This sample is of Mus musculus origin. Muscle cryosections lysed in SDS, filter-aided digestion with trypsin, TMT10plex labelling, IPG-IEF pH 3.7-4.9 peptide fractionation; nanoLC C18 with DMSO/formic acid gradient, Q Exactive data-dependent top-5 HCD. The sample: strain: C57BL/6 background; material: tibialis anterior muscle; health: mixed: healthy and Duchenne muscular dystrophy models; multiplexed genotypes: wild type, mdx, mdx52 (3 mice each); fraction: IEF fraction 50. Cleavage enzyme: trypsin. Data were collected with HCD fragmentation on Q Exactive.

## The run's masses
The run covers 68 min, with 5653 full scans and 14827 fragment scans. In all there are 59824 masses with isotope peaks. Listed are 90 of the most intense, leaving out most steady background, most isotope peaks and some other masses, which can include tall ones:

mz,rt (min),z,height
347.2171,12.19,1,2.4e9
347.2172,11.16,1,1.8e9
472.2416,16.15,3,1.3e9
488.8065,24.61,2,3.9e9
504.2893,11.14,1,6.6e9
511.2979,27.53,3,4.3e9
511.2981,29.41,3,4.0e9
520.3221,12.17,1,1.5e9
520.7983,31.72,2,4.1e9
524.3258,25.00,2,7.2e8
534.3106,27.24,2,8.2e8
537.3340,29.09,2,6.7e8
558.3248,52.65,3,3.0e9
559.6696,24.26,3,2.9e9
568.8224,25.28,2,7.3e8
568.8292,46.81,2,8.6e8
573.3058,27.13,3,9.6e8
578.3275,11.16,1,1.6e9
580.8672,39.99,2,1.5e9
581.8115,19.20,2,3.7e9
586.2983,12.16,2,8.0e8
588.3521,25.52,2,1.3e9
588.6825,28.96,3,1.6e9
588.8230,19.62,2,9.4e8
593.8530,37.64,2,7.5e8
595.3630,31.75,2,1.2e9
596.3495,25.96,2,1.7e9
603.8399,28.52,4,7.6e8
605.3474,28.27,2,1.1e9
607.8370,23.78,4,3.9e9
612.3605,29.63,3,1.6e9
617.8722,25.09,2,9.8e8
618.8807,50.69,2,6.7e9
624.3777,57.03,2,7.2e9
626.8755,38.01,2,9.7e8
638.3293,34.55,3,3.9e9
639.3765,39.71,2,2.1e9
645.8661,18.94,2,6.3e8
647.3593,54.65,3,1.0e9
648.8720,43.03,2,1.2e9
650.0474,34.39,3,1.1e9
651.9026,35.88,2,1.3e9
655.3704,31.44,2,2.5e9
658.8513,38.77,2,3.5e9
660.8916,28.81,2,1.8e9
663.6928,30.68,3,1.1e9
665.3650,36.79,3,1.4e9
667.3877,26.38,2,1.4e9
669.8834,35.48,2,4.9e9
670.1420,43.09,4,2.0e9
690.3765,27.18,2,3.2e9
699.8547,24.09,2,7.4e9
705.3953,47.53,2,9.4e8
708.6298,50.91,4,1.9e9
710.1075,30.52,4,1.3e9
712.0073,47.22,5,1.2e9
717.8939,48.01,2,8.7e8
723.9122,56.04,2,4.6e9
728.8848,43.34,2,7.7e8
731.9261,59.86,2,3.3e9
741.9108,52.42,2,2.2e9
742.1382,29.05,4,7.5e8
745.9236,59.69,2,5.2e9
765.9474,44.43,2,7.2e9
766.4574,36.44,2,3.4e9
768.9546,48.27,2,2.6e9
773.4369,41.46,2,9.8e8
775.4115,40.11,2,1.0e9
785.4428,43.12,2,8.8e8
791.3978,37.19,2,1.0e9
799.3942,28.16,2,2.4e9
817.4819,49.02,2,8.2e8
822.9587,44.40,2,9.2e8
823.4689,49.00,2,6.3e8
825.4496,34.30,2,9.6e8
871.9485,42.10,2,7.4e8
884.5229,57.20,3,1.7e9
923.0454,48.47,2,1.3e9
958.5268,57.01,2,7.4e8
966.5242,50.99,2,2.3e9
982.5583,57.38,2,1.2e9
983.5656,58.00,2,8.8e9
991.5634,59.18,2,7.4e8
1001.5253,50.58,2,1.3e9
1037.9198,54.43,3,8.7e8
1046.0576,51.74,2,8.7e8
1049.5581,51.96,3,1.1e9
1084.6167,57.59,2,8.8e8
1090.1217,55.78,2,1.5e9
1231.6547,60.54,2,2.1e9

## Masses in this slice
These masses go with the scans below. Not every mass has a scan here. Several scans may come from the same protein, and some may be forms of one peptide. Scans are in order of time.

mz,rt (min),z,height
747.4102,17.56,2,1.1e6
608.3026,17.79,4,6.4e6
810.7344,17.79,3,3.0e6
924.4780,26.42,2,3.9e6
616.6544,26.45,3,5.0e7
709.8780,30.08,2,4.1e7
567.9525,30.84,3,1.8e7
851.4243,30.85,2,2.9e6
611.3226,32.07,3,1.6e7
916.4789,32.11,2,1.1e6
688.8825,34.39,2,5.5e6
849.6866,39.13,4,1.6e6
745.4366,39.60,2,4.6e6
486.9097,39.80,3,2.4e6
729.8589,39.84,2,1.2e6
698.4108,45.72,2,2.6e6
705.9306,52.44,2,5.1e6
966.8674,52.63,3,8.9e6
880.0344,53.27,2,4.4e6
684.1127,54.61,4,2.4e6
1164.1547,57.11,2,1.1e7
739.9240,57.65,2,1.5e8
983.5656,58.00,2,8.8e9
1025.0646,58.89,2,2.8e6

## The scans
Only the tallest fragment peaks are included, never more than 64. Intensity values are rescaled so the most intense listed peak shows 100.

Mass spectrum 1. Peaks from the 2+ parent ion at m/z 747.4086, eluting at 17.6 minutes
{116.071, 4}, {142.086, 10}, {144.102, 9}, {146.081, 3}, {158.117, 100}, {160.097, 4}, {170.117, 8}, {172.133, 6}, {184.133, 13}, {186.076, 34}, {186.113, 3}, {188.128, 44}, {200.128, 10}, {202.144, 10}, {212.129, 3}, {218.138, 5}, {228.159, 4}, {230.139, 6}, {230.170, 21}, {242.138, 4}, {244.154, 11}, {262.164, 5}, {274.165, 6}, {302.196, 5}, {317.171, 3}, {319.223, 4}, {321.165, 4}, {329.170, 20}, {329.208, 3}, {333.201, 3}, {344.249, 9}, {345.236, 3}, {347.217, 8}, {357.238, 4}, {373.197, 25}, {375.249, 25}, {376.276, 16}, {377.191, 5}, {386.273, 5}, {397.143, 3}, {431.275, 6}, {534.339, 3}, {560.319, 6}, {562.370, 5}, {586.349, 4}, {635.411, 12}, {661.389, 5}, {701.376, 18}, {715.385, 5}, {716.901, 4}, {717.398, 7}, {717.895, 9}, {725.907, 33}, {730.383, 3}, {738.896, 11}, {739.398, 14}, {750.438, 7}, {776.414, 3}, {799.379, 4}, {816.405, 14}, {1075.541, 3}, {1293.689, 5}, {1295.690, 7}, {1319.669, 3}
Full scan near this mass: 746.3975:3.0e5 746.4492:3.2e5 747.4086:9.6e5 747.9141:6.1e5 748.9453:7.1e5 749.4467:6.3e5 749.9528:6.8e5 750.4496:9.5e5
Candidate: not identified

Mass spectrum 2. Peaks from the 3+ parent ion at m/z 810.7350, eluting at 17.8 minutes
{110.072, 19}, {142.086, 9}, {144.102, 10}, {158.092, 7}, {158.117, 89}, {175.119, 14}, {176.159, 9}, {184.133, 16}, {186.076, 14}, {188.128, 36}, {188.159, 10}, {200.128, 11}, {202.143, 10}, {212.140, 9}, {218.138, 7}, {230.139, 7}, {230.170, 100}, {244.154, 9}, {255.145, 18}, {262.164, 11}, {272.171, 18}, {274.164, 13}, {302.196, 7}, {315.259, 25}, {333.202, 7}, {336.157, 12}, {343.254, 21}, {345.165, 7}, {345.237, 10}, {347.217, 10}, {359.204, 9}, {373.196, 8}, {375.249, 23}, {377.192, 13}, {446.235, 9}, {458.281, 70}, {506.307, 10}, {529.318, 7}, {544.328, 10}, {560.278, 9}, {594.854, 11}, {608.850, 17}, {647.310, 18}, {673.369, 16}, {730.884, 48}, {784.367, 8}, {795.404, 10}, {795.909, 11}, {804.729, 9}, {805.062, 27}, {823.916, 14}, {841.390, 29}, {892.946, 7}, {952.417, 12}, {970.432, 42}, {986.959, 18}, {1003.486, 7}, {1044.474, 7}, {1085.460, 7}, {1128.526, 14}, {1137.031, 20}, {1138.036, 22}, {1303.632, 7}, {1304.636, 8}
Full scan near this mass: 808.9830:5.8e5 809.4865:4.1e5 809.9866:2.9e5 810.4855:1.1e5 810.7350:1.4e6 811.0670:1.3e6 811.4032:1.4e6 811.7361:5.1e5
Candidate: (tmt)-IDASK(tmt)NEEDEGHSNSSPR (confidence 0.99)
Protein: Heterogeneous nuclear ribonucleoprotein D0 (Hnrnpd, Q60668)
Annotation: 230.170 is intact tag, 458.281 is b2, 730.884 is b9^2, 970.432 is y9, 841.390 is y8, 805.062 is p-NH3^3, 315.259 is a1, 343.254 is b1, 110.072 is immonium H, 647.310 is y6, 255.145 is y2-NH3, 986.959 is y16^2, 272.171 is y2, 608.850 is b7^2, 673.369 is b8^2, 175.119 is y1, 823.916 is b11^2, 952.417 is y9-H2O, 795.909 is b10^2 iso1, 544.328 is b6^2, 795.404 is b10^2, 560.278 is y5, 804.729 is p-H2O^3, 446.235 is y4, 359.204 is y3, 784.367 is y7, 1085.460 is y10, 1044.474 is y17^2, 529.318 is b3, 158.092 is y1-NH3

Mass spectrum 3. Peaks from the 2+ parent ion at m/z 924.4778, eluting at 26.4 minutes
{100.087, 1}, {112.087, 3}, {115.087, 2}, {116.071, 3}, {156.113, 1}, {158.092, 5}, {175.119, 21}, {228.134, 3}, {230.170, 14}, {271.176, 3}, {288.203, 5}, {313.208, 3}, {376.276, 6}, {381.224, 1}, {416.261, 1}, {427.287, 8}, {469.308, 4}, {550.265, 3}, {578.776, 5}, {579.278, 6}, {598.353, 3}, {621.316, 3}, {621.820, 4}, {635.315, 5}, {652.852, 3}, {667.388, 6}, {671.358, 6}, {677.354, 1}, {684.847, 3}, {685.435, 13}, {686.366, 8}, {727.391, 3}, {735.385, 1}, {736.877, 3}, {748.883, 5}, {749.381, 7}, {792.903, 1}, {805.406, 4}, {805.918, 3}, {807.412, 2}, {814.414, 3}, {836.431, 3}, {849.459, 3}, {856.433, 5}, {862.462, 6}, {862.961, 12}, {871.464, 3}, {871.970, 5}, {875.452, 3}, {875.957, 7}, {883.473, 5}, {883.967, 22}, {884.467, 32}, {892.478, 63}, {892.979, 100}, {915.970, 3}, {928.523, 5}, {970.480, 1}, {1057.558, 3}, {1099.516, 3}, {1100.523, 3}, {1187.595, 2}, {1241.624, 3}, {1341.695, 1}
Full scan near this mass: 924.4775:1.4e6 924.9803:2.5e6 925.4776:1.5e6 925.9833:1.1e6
Candidate: (tmt)-M(ox)REEENEGIVQLR (confidence 0.90)
Protein: Cullin-5 (Cul5, Q9D5V5)
Annotation: 892.979 is p-CH4SO^2 iso1, 892.478 is p-CH4SO^2, 175.119 is y1, 230.170 is intact tag, 685.435 is y6, 158.092 is y1-NH3, 928.523 is y8, 856.433 is b5-CH4SO, 288.203 is y2, 469.308 is b2-CH4SO, 271.176 is y2-NH3, 727.391 is b4-CH4SO, 1100.523 is b7-CH4SO iso1, 112.087 is immonium R-NH3, 1099.516 is b7-CH4SO, 915.970 is p-NH3^2, 598.353 is b3-CH4SO, 1057.558 is y9, 416.261 is y3, 970.480 is b6-CH4SO

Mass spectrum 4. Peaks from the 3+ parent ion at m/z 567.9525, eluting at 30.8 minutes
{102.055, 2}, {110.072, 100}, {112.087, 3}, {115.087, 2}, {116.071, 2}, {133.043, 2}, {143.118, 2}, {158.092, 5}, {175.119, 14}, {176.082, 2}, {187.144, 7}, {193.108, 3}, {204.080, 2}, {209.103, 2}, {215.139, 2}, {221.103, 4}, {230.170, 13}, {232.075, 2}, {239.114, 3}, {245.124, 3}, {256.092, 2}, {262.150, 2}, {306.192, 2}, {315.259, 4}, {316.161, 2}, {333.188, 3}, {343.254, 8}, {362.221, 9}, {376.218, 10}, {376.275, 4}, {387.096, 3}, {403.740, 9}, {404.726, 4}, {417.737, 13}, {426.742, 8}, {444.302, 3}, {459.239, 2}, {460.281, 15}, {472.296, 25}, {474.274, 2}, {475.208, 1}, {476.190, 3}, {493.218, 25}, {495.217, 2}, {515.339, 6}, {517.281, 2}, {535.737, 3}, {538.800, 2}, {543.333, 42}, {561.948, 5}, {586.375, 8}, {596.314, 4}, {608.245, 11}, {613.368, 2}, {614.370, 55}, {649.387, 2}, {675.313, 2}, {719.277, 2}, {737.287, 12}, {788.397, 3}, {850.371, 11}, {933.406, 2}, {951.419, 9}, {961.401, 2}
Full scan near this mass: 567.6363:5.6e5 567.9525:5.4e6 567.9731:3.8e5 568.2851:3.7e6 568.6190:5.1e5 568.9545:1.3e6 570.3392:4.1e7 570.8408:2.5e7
Candidate: (tmt)-LEAAHTLEDC(cam)ASR (confidence 0.99)
Protein: Kinesin light chain 2 (Klc2, O88448)
Annotation: 110.072 is immonium H, 614.370 is b4, 543.333 is b3, 472.296 is b2, 493.218 is y4, 175.119 is y1, 417.737 is b6-H2O^2, 230.170 is intact tag, 737.287 is y6, 850.371 is y7, 608.245 is y5, 376.218 is b5^2, 951.419 is y8, 586.375 is a4, 343.254 is b1, 426.742 is b6^2, 187.144 is int(TL-CO), 515.339 is a3, 561.948 is p-H2O^3, 158.092 is y1-NH3, 315.259 is a1, 596.314 is b9-H2O^2, 221.103 is int(HT-H2O), 444.302 is a2, 112.087 is immonium R-NH3, 239.114 is int(HT), 245.124 is y2-NH3, 535.737 is y9-H2O^2, 333.188 is y3, 476.190 is y4-NH3, 719.277 is y6-H2O, 215.139 is int(TL), 262.150 is y2, 538.800 is b8-H2O^2, 133.043 is immonium C(cam), 102.055 is immonium E, 474.274 is b7-H2O^2, 232.075 is int(C(cam)A), 209.103 is int(AH), 933.406 is y8-H2O, 316.161 is y3-NH3, 204.080 is int(C(cam)A-CO), 475.208 is y4-H2O

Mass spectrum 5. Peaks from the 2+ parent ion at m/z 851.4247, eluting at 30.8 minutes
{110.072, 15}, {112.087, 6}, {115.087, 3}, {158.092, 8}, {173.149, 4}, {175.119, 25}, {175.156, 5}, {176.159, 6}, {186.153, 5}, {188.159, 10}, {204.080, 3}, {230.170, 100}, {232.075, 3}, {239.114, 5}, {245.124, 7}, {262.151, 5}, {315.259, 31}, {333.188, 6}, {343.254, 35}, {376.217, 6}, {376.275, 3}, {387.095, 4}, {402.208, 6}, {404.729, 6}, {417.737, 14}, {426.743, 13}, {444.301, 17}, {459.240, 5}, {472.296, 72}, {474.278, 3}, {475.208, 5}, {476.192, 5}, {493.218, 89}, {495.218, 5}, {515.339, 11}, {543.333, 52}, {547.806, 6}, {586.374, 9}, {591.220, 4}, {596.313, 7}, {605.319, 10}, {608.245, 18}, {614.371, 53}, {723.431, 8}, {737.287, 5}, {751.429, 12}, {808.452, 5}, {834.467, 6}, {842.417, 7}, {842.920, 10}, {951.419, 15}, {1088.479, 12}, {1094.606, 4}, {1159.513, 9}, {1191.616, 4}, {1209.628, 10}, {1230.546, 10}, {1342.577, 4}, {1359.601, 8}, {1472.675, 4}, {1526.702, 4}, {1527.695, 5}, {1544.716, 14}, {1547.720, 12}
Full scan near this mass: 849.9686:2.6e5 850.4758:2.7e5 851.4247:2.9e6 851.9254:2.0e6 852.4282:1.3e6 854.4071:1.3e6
The same neutral mass as scan 4, in a different charge state and at about the same time. Shared peaks include that scan's b6^2, y1, y2, y3, y4, y5, y6 and y8.
Candidate: (tmt)-LEAAHTLEDC(cam)ASR (confidence 0.99)
Protein: Kinesin light chain 2 (Klc2, O88448)
Annotation: 230.170 is intact tag, 493.218 is y4, 472.296 is b2, 614.371 is b4, 543.333 is b3, 343.254 is b1, 315.259 is a1, 175.119 is y1, 608.245 is y5, 444.301 is a2, 110.072 is immonium H, 951.419 is y8, 417.737 is b6-H2O^2, 426.743 is b6^2, 1088.479 is y9, 751.429 is b5, 515.339 is a3, 842.920 is p-H2O^2 iso1, 1209.628 is b9, 1230.546 is y11, 605.319 is b9^2, 586.374 is a4, 1159.513 is y10, 1359.601 is y12, 723.431 is a5, 158.092 is y1-NH3, 596.313 is b9-H2O^2, 245.124 is y2-NH3, 842.417 is p-H2O^2, 112.087 is immonium R-NH3, 834.467 is b6-H2O, 333.188 is y3, 547.806 is b8^2, 475.208 is y4-H2O, 476.192 is y4-NH3, 239.114 is int(HT), 737.287 is y6, 262.151 is y2, 1094.606 is b8, 1342.577 is y12-NH3, 591.220 is y5-NH3, 1191.616 is b9-H2O, 204.080 is int(C(cam)A-CO), 232.075 is int(C(cam)A), 474.278 is b7-H2O^2

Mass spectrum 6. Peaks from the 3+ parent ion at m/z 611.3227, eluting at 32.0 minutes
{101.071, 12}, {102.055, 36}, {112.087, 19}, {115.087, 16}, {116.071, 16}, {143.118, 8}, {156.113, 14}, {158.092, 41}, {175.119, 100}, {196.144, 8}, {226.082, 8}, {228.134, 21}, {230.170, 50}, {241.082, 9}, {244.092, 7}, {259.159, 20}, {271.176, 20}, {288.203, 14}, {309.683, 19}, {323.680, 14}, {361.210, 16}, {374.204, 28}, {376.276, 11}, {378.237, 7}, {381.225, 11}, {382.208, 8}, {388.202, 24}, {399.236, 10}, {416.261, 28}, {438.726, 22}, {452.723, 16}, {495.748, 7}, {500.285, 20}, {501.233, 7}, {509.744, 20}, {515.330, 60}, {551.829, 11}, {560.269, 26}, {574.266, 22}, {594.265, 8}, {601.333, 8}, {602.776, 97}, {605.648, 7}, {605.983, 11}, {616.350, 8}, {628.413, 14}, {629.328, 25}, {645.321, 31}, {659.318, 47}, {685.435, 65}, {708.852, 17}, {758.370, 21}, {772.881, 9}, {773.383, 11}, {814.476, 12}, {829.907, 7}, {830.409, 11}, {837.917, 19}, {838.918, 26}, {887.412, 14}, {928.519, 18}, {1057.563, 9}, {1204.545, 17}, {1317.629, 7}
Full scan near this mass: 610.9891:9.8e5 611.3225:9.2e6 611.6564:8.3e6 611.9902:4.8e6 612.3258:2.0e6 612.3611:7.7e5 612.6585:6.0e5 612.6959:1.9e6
Compared with scan 3, this peptide measures about 15.99 Da lighter. Recurring here: that scan's y1, y2, y3, y6, y8 and y9.
Candidate: (tmt)-MREEENEGIVQLR (confidence 0.99)
Protein: Cullin-5 (Cul5, Q9D5V5)
Annotation: 175.119 is y1, 602.776 is b8^2, 685.435 is y6, 515.330 is y4, 230.170 is intact tag, 659.318 is b9^2, 158.092 is y1-NH3, 102.055 is immonium E, 416.261 is y3, 629.328 is b3-NH3, 388.202 is b4^2, 574.266 is b7^2, 758.370 is b4-NH3, 228.134 is int(VQ), 500.285 is b2-NH3, 259.159 is b2^2, 271.176 is y2-NH3, 509.744 is b6^2, 112.087 is immonium R-NH3, 928.519 is y8, 708.852 is b10^2, 1204.545 is b8, 361.210 is b1, 452.723 is b5^2, 323.680 is b3^2, 887.412 is b5-NH3, 628.413 is y5, 288.203 is y2, 101.071 is immonium Q, 814.476 is y7, 773.383 is b11^2 iso1, 605.983 is p-NH3^3 iso1, 399.236 is y3-NH3, 772.881 is b11^2, 1057.563 is y9, 226.082 is int(EN-H2O), 594.265 is b8-NH3^2, 605.648 is p-NH3^3, 1317.629 is b9, 501.233 is b6-NH3^2, 244.092 is int(EN)

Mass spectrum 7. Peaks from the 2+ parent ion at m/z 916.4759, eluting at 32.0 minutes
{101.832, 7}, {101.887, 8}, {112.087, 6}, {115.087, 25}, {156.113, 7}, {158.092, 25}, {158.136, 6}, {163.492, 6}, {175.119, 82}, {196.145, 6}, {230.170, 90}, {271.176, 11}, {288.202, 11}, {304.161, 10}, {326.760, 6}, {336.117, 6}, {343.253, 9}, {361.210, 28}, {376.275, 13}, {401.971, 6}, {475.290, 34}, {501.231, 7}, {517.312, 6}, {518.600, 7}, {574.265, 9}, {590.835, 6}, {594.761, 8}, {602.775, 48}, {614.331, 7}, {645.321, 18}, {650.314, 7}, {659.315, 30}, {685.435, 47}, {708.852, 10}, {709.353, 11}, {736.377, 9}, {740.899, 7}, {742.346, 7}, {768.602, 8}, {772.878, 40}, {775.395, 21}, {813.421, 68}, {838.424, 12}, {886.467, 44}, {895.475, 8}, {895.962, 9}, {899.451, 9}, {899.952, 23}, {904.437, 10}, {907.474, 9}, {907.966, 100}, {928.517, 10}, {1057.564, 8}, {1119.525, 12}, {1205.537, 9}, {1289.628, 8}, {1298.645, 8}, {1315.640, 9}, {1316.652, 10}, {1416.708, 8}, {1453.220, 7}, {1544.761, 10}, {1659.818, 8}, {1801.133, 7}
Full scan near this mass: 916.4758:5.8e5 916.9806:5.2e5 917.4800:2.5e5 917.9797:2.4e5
The same neutral mass as scan 6, at another charge and at about the same time. The peaks in common include scan 6's b9^2, b10^2, b11^2, y1, y2, y6, y8 and y9.
Candidate: (tmt)-MREEENEGIVQLR (confidence 0.99)
Protein: Cullin-5 (Cul5, Q9D5V5)
Annotation: 907.966 is p-NH3^2, 230.170 is intact tag, 175.119 is y1, 602.775 is b8^2, 685.435 is y6, 772.878 is b11^2, 659.315 is b9^2, 361.210 is b1, 158.092 is y1-NH3, 775.395 is b4, 271.176 is y2-NH3, 288.202 is y2, 709.353 is b10^2 iso1, 1316.652 is y11 iso1, 928.517 is y8, 1544.761 is b11, 904.437 is b5, 708.852 is b10^2, 574.265 is b7^2, 736.377 is y12^2, 907.474 is p-H2O^2, 1315.640 is y11, 1416.708 is b10, 1057.564 is y9, 501.231 is b6-NH3^2, 650.314 is b9-H2O^2, 517.312 is b2, 112.087 is immonium R-NH3

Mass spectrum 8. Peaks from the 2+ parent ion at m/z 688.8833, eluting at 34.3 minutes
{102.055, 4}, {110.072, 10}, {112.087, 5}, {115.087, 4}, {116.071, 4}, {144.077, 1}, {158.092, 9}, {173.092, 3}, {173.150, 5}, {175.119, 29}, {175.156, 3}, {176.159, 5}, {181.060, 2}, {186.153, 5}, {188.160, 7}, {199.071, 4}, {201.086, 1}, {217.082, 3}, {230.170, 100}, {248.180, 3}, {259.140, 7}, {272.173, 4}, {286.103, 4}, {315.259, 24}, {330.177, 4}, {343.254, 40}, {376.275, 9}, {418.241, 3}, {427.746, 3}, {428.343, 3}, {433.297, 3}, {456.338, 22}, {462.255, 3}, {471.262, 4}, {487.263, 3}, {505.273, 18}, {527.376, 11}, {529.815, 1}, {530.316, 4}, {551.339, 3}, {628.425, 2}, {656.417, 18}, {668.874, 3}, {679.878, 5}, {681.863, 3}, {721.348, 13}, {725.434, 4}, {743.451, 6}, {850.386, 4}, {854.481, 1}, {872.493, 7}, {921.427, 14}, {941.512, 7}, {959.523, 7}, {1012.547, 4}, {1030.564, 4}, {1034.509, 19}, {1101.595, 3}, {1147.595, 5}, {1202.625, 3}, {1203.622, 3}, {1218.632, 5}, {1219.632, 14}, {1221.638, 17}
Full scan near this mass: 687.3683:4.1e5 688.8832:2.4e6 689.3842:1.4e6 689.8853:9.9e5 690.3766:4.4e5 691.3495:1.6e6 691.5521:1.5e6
Candidate: (tmt)-LLAESESAATR (confidence 0.99)
Protein: Signal-induced proliferation-associated protein 1 (Sipa1, P46062)
Annotation: 230.170 is intact tag, 343.254 is b1, 175.119 is y1, 315.259 is a1, 456.338 is b2, 1034.509 is y10, 505.273 is y5, 656.417 is b4, 921.427 is y9, 721.348 is y7, 527.376 is b3, 158.092 is y1-NH3, 872.493 is b6, 959.523 is b7, 259.140 is y2-NH3, 941.512 is b7-H2O, 743.451 is b5, 112.087 is immonium R-NH3, 679.878 is p-H2O^2, 725.434 is b5-H2O, 330.177 is y3-NH3, 199.071 is int(ES-H2O), 850.386 is y8, 1030.564 is b8, 1012.547 is b8-H2O, 102.055 is immonium E, 173.092 is int(AT), 487.263 is y5-H2O, 1101.595 is b9, 428.343 is a2, 217.082 is int(ES), 418.241 is y4, 628.425 is a4, 201.086 is int(AE), 854.481 is b6-H2O

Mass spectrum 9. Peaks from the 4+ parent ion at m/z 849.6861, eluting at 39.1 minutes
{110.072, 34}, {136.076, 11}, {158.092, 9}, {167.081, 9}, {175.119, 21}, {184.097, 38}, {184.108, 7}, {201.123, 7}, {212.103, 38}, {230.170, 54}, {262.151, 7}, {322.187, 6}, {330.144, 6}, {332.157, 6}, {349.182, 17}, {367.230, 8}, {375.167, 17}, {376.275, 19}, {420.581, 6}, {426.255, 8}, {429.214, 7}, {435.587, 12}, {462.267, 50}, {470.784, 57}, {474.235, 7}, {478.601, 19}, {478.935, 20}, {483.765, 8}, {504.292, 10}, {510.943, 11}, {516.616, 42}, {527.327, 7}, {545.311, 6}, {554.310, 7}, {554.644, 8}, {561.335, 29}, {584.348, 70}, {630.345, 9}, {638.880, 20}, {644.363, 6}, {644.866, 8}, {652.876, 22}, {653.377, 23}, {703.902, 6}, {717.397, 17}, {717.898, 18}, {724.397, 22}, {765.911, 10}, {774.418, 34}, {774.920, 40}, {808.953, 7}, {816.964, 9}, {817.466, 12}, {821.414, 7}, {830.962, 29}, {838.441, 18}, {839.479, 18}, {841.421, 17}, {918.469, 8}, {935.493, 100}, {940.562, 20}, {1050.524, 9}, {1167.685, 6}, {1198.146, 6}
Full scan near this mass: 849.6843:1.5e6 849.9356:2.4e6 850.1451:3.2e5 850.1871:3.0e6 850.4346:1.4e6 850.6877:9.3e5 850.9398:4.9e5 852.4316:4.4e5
Candidate: (tmt)-HK(tmt)TDLNHENLK(succ)GGDDLDPNYVLSSR (confidence 0.80)
Protein: Creatine kinase M-type (Ckm, P07310), if the peptide is right
Annotation: 935.493 is y8, 584.348 is b6^2, 470.784 is b4^2, 230.170 is intact tag, 462.267 is y4, 516.616 is b9^3, 774.920 is b9^2 iso1, 212.103 is int(PN), 774.418 is b9^2, 110.072 is immonium H, 561.335 is y5, 830.962 is b10^2, 653.377 is b7^2 iso1, 652.876 is b7^2, 724.397 is y6, 175.119 is y1, 478.935 is b8^3 iso1, 940.562 is b4, 478.601 is b8^3, 717.898 is b8^2 iso1, 838.441 is y7, 349.182 is y3, 375.167 is int(PNY), 717.397 is b8^2, 435.587 is b7^3, 136.076 is immonium Y, 765.911 is b9-NH3^2, 1050.524 is y9, 630.345 is b11^3, 158.092 is y1-NH3, 367.230 is b1, 918.469 is y8-NH3, 554.644 is b10^3 iso1, 644.866 is b7-NH3^2 iso1, 527.327 is b5^2, 184.108 is int(PN-CO), 821.414 is y7-NH3, 262.151 is y2, 201.123 is int(LS), 554.310 is b10^3, 474.235 is int(PNYV), 644.363 is b7-NH3^2, 1167.685 is b6, 332.157 is y3-NH3

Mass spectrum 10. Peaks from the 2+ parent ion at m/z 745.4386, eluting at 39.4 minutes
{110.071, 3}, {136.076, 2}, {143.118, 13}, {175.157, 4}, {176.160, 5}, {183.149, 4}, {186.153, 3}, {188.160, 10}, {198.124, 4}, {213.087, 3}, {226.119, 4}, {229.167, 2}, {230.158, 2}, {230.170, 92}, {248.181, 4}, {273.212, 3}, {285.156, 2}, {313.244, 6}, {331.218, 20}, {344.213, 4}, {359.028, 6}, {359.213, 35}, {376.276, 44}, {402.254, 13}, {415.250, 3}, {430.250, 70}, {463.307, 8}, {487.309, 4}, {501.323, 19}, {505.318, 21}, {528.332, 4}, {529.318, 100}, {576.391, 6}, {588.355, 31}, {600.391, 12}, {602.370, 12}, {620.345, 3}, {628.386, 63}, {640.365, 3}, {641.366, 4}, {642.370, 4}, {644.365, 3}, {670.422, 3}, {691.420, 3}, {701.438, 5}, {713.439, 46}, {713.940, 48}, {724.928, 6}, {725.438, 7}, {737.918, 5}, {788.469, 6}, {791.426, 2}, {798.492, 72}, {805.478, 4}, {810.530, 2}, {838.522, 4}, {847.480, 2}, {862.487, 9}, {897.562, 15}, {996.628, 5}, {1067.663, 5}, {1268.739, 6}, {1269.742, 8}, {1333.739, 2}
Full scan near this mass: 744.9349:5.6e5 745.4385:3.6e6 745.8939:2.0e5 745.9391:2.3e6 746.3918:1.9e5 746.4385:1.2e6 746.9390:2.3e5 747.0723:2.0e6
Candidate: (tmt)-EAVVPIM(ox)EK(tmt) (confidence 0.99)
Protein: Lysosomal thioesterase PPT2 (Ppt2, O35448)
Annotation: 529.318 is b3, 230.170 is intact tag, 798.492 is y5-CH4SO, 430.250 is b2, 628.386 is b4, 713.940 is p-CH4SO^2 iso1, 713.439 is p-CH4SO^2, 376.276 is y1, 359.213 is b1, 588.355 is y3-CH4SO, 505.318 is y2, 331.218 is a1, 501.323 is a3, 897.562 is y6-CH4SO, 402.254 is a2, 600.391 is a4, 862.487 is y5, 725.438 is b5, 1067.663 is y8-CH4SO, 701.438 is y4-CH4SO, 996.628 is y7-CH4SO, 838.522 is b6, 487.309 is y2-H2O, 810.530 is a6

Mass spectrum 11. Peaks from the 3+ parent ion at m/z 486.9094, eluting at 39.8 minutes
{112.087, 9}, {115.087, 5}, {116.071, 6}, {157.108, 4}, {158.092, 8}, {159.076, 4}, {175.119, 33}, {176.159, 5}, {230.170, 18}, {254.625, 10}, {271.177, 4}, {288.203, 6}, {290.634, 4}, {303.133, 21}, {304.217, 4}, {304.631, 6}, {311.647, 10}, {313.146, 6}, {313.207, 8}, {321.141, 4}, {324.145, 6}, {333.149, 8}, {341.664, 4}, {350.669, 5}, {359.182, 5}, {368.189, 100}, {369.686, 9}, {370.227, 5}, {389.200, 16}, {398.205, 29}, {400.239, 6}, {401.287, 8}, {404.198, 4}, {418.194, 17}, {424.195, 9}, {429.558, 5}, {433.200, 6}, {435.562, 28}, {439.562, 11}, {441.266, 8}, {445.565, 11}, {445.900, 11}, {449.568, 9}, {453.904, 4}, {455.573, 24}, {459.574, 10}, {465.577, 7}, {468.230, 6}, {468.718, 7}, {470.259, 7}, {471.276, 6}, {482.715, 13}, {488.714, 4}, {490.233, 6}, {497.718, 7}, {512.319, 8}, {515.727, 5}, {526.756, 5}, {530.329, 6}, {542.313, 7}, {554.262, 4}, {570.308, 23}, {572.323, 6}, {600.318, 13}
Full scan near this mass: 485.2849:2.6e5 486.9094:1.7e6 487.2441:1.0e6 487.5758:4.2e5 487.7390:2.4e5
Candidate: (tmt)-M(ox)SAEINEIIR plus a calcium ion in place of two protons (+37.947 Da), site not determined (confidence 0.90)
Protein: Vinculin (Vcl, Q64727)
Annotation: 175.119 is y1, 398.205 is y6^2, 230.170 is intact tag, 389.200 is y6-H2O^2, 600.318 is b4-CH4SO, 112.087 is immonium R-NH3, 333.149 is y5-NH3^2, 401.287 is y3, 158.092 is y1-NH3, 465.577 is p-CH4SO^3, 471.276 is b3-CH4SO, 288.203 is y2, 400.239 is b2-CH4SO, 341.664 is y5^2, 157.108 is y1-H2O, 271.177 is y2-NH3

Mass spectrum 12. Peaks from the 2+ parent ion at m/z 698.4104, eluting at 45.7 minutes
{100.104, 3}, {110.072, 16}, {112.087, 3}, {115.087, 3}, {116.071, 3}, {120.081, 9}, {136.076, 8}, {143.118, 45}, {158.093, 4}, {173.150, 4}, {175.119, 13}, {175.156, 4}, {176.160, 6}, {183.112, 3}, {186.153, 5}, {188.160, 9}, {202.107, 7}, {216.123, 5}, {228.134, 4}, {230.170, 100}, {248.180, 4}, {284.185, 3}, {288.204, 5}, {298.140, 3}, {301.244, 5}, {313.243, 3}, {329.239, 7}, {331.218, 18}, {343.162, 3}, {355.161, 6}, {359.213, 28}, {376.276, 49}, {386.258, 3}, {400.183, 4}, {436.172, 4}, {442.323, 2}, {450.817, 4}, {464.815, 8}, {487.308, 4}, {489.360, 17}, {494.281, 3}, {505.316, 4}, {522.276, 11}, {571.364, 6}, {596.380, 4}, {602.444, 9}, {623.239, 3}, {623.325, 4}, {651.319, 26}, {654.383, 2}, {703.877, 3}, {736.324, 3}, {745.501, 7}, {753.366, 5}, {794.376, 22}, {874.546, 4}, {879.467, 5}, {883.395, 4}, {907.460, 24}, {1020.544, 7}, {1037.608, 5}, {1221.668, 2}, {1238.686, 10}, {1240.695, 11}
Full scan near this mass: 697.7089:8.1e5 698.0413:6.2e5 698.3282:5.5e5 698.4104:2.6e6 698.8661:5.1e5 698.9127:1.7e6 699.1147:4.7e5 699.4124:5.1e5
Candidate: (tmt)-EYEE(me)LIK(tmt) (confidence 0.90)
Protein: Nexilin (Nexn, Q7TPW1)
Annotation: 230.170 is intact tag, 376.276 is y1, 359.213 is b1, 651.319 is b3, 907.460 is b5, 794.376 is b4, 331.218 is a1, 489.360 is y2, 522.276 is b2, 602.444 is y3, 136.076 is immonium Y, 745.501 is y4, 1020.544 is b6, 1037.608 is y6, 879.467 is a5, 623.325 is a3, 874.546 is y5, 436.172 is int(YEE(me)), 494.281 is a2

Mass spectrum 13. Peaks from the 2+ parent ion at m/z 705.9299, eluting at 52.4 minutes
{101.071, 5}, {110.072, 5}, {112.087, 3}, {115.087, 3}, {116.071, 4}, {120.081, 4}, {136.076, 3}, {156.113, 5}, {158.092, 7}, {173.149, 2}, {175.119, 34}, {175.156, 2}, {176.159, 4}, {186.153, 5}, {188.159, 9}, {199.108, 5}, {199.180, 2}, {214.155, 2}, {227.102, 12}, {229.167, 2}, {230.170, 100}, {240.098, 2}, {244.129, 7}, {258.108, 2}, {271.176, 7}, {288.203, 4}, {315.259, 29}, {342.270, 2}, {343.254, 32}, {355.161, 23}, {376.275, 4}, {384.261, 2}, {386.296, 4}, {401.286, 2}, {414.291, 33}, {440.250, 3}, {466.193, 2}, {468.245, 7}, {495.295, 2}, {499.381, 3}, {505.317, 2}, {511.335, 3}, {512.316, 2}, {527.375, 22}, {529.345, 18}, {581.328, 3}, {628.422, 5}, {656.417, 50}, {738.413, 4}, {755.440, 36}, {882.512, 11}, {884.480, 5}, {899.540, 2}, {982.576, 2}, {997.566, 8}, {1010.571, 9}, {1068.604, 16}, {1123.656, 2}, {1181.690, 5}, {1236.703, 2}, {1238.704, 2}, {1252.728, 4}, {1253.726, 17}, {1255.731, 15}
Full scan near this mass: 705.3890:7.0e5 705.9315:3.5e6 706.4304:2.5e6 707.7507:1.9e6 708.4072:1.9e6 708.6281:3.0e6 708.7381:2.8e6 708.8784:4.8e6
Candidate: (tmt)-IALEPEQILR (confidence 0.99)
Protein: Programmed cell death protein 2 (Pdcd2, P46718)
Annotation: 230.170 is intact tag, 656.417 is b4, 755.440 is y6, 175.119 is y1, 414.291 is b2, 343.254 is b1, 315.259 is a1, 355.161 is int(PEQ), 527.375 is b3, 529.345 is y4, 1068.604 is y9, 227.102 is int(EP), 882.512 is b6, 1010.571 is b7, 997.566 is y8, 271.176 is y2-NH3, 468.245 is int(PEQI), 158.092 is y1-NH3, 628.422 is a4, 199.108 is int(EP-CO), 884.480 is y7, 101.071 is immonium Q, 386.296 is a2, 288.203 is y2, 738.413 is y6-NH3, 112.087 is immonium R-NH3, 499.381 is a3, 581.328 is int(PEQIL), 511.335 is y4-H2O, 1123.656 is b8, 512.316 is y4-NH3, 258.108 is int(EQ), 401.286 is y3, 982.576 is a7, 240.098 is int(EQ-H2O), 384.261 is y3-NH3

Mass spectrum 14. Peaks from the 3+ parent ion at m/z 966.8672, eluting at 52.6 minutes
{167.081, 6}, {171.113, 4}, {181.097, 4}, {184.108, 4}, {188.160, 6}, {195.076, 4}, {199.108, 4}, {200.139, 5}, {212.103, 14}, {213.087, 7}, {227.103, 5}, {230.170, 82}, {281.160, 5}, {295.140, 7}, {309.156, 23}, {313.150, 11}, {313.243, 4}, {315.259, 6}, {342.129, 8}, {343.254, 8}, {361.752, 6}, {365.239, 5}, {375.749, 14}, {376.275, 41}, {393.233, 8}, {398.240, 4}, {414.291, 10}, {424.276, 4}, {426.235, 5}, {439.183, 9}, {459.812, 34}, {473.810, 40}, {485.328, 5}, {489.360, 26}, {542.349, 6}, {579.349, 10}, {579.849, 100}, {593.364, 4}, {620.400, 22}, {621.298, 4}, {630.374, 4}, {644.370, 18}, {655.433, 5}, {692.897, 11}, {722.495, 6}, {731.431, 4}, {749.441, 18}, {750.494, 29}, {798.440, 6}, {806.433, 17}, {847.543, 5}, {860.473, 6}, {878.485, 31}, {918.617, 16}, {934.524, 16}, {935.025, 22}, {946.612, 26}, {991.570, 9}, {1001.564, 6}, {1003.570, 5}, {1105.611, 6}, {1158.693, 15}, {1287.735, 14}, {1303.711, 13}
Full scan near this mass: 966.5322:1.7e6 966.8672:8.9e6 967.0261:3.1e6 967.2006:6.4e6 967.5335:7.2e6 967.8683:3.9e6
Candidate: (tmt)-YK(tmt)PVPDEPPNPTNIEEMLK(tmt) (confidence 0.99)
Protein: Tropomodulin-4 (Tmod4, Q9JLH8)
Annotation: 579.849 is b6^2, 230.170 is intact tag, 376.275 is y1, 473.810 is b4^2, 878.485 is y5, 750.494 is b2, 489.360 is y2, 946.612 is b4, 309.156 is int(PPN), 620.400 is y3, 644.370 is b7^2, 749.441 is y4, 806.433 is y12^2, 918.617 is a4, 1158.693 is b6, 1287.735 is b7, 212.103 is int(PN), 375.749 is b2^2, 1303.711 is y9, 692.897 is b8^2, 313.150 is int(NPT), 991.570 is y6, 439.183 is int(PDEP), 393.233 is b1, 342.129 is int(PDE), 295.140 is int(NPT-H2O), 213.087 is int(PD), 798.440 is b10^2, 860.473 is y5-H2O, 1105.611 is y7, 722.495 is a2, 365.239 is a1, 227.103 is int(EP), 426.235 is int(PTNI), 847.543 is b3, 184.108 is int(PN-CO), 731.431 is y4-H2O, 181.097 is int(PT-H2O), 171.113 is int(PT-CO), 199.108 is int(PT), 621.298 is int(PPNPTN), 424.276 is b3^2

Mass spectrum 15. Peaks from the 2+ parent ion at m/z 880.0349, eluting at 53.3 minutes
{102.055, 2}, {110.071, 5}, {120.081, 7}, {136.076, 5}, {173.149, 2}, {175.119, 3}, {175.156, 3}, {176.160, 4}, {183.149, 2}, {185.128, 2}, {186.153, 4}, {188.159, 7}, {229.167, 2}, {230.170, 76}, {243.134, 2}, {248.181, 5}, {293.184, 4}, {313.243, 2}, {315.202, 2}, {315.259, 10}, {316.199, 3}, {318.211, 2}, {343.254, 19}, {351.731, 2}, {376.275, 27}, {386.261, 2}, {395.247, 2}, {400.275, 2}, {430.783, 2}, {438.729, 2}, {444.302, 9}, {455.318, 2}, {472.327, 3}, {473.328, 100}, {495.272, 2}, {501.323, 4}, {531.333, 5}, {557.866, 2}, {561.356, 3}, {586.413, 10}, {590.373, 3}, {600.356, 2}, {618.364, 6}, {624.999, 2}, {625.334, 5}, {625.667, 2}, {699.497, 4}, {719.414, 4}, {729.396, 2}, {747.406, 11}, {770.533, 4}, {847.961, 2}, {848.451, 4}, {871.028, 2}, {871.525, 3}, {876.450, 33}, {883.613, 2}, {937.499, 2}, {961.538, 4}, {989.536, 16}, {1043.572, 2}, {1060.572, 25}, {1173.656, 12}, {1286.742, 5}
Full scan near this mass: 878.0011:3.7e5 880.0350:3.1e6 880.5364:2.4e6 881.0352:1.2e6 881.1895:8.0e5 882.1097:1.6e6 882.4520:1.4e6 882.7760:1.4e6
Candidate: (tmt)-LTSSEEIALLPK(tmt) (confidence 0.99)
Protein: 5-formyltetrahydrofolate cyclo-ligase (Mthfs, Q9D110)
Annotation: 473.328 is y2, 230.170 is intact tag, 876.450 is b6, 376.275 is y1, 1060.572 is b8, 343.254 is b1, 989.536 is b7, 1173.656 is b9, 747.406 is b5, 586.413 is y3, 315.259 is a1, 444.302 is b2, 618.364 is b4, 531.333 is b3, 1286.742 is b10, 848.451 is a6, 699.497 is y4, 719.414 is a5, 770.533 is y5, 961.538 is a7, 871.525 is p-NH3^2, 590.373 is a4, 600.356 is b4-H2O, 883.613 is y6, 729.396 is b5-H2O, 102.055 is immonium E, 455.318 is y2-H2O, 871.028 is p-H2O^2, 243.134 is int(EI), 185.128 is int(IA)

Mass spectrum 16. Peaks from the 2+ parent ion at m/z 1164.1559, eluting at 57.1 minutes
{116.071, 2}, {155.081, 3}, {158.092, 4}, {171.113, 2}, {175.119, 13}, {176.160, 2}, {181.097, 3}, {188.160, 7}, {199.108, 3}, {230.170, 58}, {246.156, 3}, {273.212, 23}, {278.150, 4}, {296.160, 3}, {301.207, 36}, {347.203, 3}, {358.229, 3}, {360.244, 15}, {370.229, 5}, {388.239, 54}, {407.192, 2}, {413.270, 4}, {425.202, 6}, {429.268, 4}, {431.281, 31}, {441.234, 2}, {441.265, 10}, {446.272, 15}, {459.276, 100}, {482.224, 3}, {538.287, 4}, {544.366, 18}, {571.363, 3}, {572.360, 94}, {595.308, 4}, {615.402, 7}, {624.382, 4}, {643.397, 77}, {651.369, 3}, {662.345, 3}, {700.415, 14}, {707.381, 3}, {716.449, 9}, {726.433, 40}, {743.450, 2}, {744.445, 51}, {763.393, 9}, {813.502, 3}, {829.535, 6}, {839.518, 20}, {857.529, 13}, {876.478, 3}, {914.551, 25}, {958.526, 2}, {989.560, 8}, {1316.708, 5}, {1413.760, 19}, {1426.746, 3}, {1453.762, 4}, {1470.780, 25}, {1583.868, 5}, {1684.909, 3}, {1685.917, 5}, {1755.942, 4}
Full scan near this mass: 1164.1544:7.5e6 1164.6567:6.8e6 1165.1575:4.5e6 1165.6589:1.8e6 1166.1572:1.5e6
Candidate: (tmt)-ASALATIGPPTELITSEVTAR (confidence 0.99)
Protein: Collagen alpha-1(XIV) chain (Col14a1, Q80X19)
Annotation: 459.276 is b3, 572.360 is b4, 643.397 is b5, 230.170 is intact tag, 388.239 is b2, 744.445 is b6, 726.433 is b6-H2O, 301.207 is b1, 431.281 is a3, 914.551 is b8, 1470.780 is y14, 273.212 is a1, 839.518 is b7-H2O, 1413.760 is y13, 544.366 is a4, 446.272 is y4, 360.244 is a2, 175.119 is y1, 857.529 is b7, 441.265 is b3-H2O, 763.393 is y7, 716.449 is a6, 989.560 is y9, 615.402 is a5, 425.202 is int(PPTE), 829.535 is a7, 370.229 is b2-H2O, 1316.708 is y12, 1685.917 is y16 iso1, 1583.868 is y15, 158.092 is y1-NH3, 1755.942 is y17, 278.150 is int(PPT-H2O), 1453.762 is y14-NH3, 538.287 is int(PPTEL), 1684.909 is y16, 662.345 is y6, 651.369 is int(PPTELI), 296.160 is int(PPT), 707.381 is y13^2, 347.203 is y3, 155.081 is int(GP), 246.156 is y2, 181.097 is int(PT-H2O), 199.108 is int(PT), 876.478 is y8, 441.234 is int(PTEL), 171.113 is int(IG)

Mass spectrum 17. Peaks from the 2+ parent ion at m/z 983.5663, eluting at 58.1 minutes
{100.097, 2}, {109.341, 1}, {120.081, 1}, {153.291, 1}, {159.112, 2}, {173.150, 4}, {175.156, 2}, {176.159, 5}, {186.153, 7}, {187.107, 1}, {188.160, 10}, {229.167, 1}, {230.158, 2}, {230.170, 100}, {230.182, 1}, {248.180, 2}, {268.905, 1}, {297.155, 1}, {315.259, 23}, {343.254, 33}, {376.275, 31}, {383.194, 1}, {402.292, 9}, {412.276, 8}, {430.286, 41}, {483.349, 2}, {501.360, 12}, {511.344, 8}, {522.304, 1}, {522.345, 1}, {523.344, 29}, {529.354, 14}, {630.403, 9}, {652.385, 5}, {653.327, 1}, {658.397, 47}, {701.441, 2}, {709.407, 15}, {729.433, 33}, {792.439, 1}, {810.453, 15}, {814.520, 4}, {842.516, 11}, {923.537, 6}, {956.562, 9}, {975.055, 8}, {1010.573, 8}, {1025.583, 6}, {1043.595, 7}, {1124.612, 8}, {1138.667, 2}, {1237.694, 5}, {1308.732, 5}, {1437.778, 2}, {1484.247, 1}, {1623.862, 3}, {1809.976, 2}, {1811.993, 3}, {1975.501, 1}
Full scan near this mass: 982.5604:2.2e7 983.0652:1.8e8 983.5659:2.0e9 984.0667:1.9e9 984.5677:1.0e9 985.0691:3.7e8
Candidate: (tmt)-LSVEALNSLTGEFK(tmt) (confidence 0.99)
Protein: Creatine kinase M-type (Ckm, P07310)
Annotation: 230.170 is intact tag, 658.397 is b4, 430.286 is b2, 343.254 is b1, 729.433 is b5, 376.275 is y1, 523.344 is y2, 315.259 is a1, 709.407 is y4, 810.453 is y5, 529.354 is b3, 501.360 is a3, 842.516 is b6, 956.562 is b7, 630.403 is a4, 402.292 is a2, 1010.573 is y7, 975.055 is p-NH3^2, 511.344 is b3-H2O, 412.276 is b2-H2O, 1124.612 is y8, 1043.595 is b8, 923.537 is y6, 1025.583 is b8-H2O, 1308.732 is y10, 652.385 is y3, 1237.694 is y9, 814.520 is a6, 1623.862 is y13, 1437.778 is y11, 159.112 is int(SV-CO), 701.441 is a5, 1138.667 is b9-H2O, 120.081 is immonium F, 187.107 is int(SV), 792.439 is y5-H2O

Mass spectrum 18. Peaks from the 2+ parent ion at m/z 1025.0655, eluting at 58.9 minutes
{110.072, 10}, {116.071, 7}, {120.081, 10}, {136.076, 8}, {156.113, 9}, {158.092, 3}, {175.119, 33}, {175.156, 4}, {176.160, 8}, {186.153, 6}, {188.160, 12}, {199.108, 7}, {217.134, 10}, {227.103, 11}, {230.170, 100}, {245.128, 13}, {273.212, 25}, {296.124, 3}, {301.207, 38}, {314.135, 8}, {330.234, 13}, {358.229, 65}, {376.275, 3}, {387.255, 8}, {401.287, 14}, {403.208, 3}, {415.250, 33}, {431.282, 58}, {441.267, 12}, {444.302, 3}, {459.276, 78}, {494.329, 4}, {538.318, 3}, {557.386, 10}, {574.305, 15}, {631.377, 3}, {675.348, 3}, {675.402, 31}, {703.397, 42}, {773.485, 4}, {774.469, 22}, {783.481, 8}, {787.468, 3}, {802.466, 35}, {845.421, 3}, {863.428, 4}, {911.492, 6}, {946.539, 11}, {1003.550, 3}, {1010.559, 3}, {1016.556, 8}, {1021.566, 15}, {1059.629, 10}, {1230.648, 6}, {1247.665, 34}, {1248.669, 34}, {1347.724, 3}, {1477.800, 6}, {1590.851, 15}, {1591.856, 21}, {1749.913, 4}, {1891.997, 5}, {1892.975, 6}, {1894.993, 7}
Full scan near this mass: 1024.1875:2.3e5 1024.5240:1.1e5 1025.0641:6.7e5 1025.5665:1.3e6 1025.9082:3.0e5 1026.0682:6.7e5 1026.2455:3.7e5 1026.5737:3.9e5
Candidate: (tmt)-AGTPFVPESFSGLELLR (confidence 0.99)
Protein: Myozenin-3 (Myoz3, Q8R4E4)
Annotation: 230.170 is intact tag, 459.276 is b3, 358.229 is b2, 431.282 is a3, 703.397 is b5, 301.207 is b1, 802.466 is b6, 1248.669 is y11 iso1, 1247.665 is y11, 175.119 is y1, 675.402 is a5, 273.212 is a1, 774.469 is a6, 1591.856 is y14 iso1, 1590.851 is y14, 1021.566 is y9, 401.287 is y3, 245.128 is int(PF), 330.234 is a2, 441.267 is b3-H2O, 227.103 is int(PE), 120.081 is immonium F, 217.134 is int(PF-CO), 1016.556 is p-NH3^2, 314.135 is int(PES), 199.108 is int(TP), 296.124 is int(PES-H2O), 538.318 is b4-H2O, 158.092 is y1-NH3, 1003.550 is y9-H2O, 1010.559 is b8-H2O, 787.468 is y7

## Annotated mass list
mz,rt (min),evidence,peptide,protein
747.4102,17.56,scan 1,no label,-
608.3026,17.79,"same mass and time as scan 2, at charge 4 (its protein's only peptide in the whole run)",(tmt)-IDASK(tmt)NEEDEGHSNSSPR,Hnrnpd (rests on one peptide)
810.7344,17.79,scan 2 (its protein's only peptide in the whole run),(tmt)-IDASK(tmt)NEEDEGHSNSSPR,Hnrnpd (rests on one peptide)
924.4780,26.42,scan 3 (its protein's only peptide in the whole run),(tmt)-M(ox)REEENEGIVQLR,Cul5 (rests on one peptide)
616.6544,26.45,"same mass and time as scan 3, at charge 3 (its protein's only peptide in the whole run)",(tmt)-M(ox)REEENEGIVQLR,Cul5 (rests on one peptide)
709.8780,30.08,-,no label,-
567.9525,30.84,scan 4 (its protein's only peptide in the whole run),(tmt)-LEAAHTLEDC(cam)ASR,Klc2 (rests on one peptide)
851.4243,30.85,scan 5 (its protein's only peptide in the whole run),(tmt)-LEAAHTLEDC(cam)ASR,Klc2 (rests on one peptide)
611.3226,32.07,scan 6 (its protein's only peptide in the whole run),(tmt)-MREEENEGIVQLR,Cul5 (rests on one peptide)
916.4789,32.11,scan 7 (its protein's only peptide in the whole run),(tmt)-MREEENEGIVQLR,Cul5 (rests on one peptide)
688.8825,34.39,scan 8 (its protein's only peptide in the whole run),(tmt)-LLAESESAATR,Sipa1 (rests on one peptide)
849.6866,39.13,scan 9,(tmt)-HK(tmt)TDLNHENLK(succ)GGDDLDPNYVLSSR (uncertain),"Ckm, if the peptide is right"
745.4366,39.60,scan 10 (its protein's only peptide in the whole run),(tmt)-EAVVPIM(ox)EK(tmt),Ppt2 (rests on one peptide)
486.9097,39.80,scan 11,(tmt)-M(ox)SAEINEIIR with a calcium ion in place of two protons (+37.947 Da); the site is not settled,Vcl
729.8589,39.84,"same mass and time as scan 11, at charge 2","(tmt)-M(ox)SAEINEIIR plus a calcium ion in place of two protons (+37.947 Da), site not determined",Vcl
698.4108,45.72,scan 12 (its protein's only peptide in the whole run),(tmt)-EYEE(me)LIK(tmt),Nexn (rests on one peptide)
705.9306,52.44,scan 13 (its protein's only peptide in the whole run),(tmt)-IALEPEQILR,Pdcd2 (rests on one peptide)
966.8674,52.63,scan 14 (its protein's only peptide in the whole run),(tmt)-YK(tmt)PVPDEPPNPTNIEEMLK(tmt),Tmod4 (rests on one peptide)
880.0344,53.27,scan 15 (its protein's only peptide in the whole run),(tmt)-LTSSEEIALLPK(tmt),Mthfs (rests on one peptide)
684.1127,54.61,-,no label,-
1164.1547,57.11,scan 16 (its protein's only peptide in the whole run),(tmt)-ASALATIGPPTELITSEVTAR,Col14a1 (rests on one peptide)
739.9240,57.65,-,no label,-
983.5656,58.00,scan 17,(tmt)-LSVEALNSLTGEFK(tmt),Ckm
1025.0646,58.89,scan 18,(tmt)-AGTPFVPESFSGLELLR,Myoz3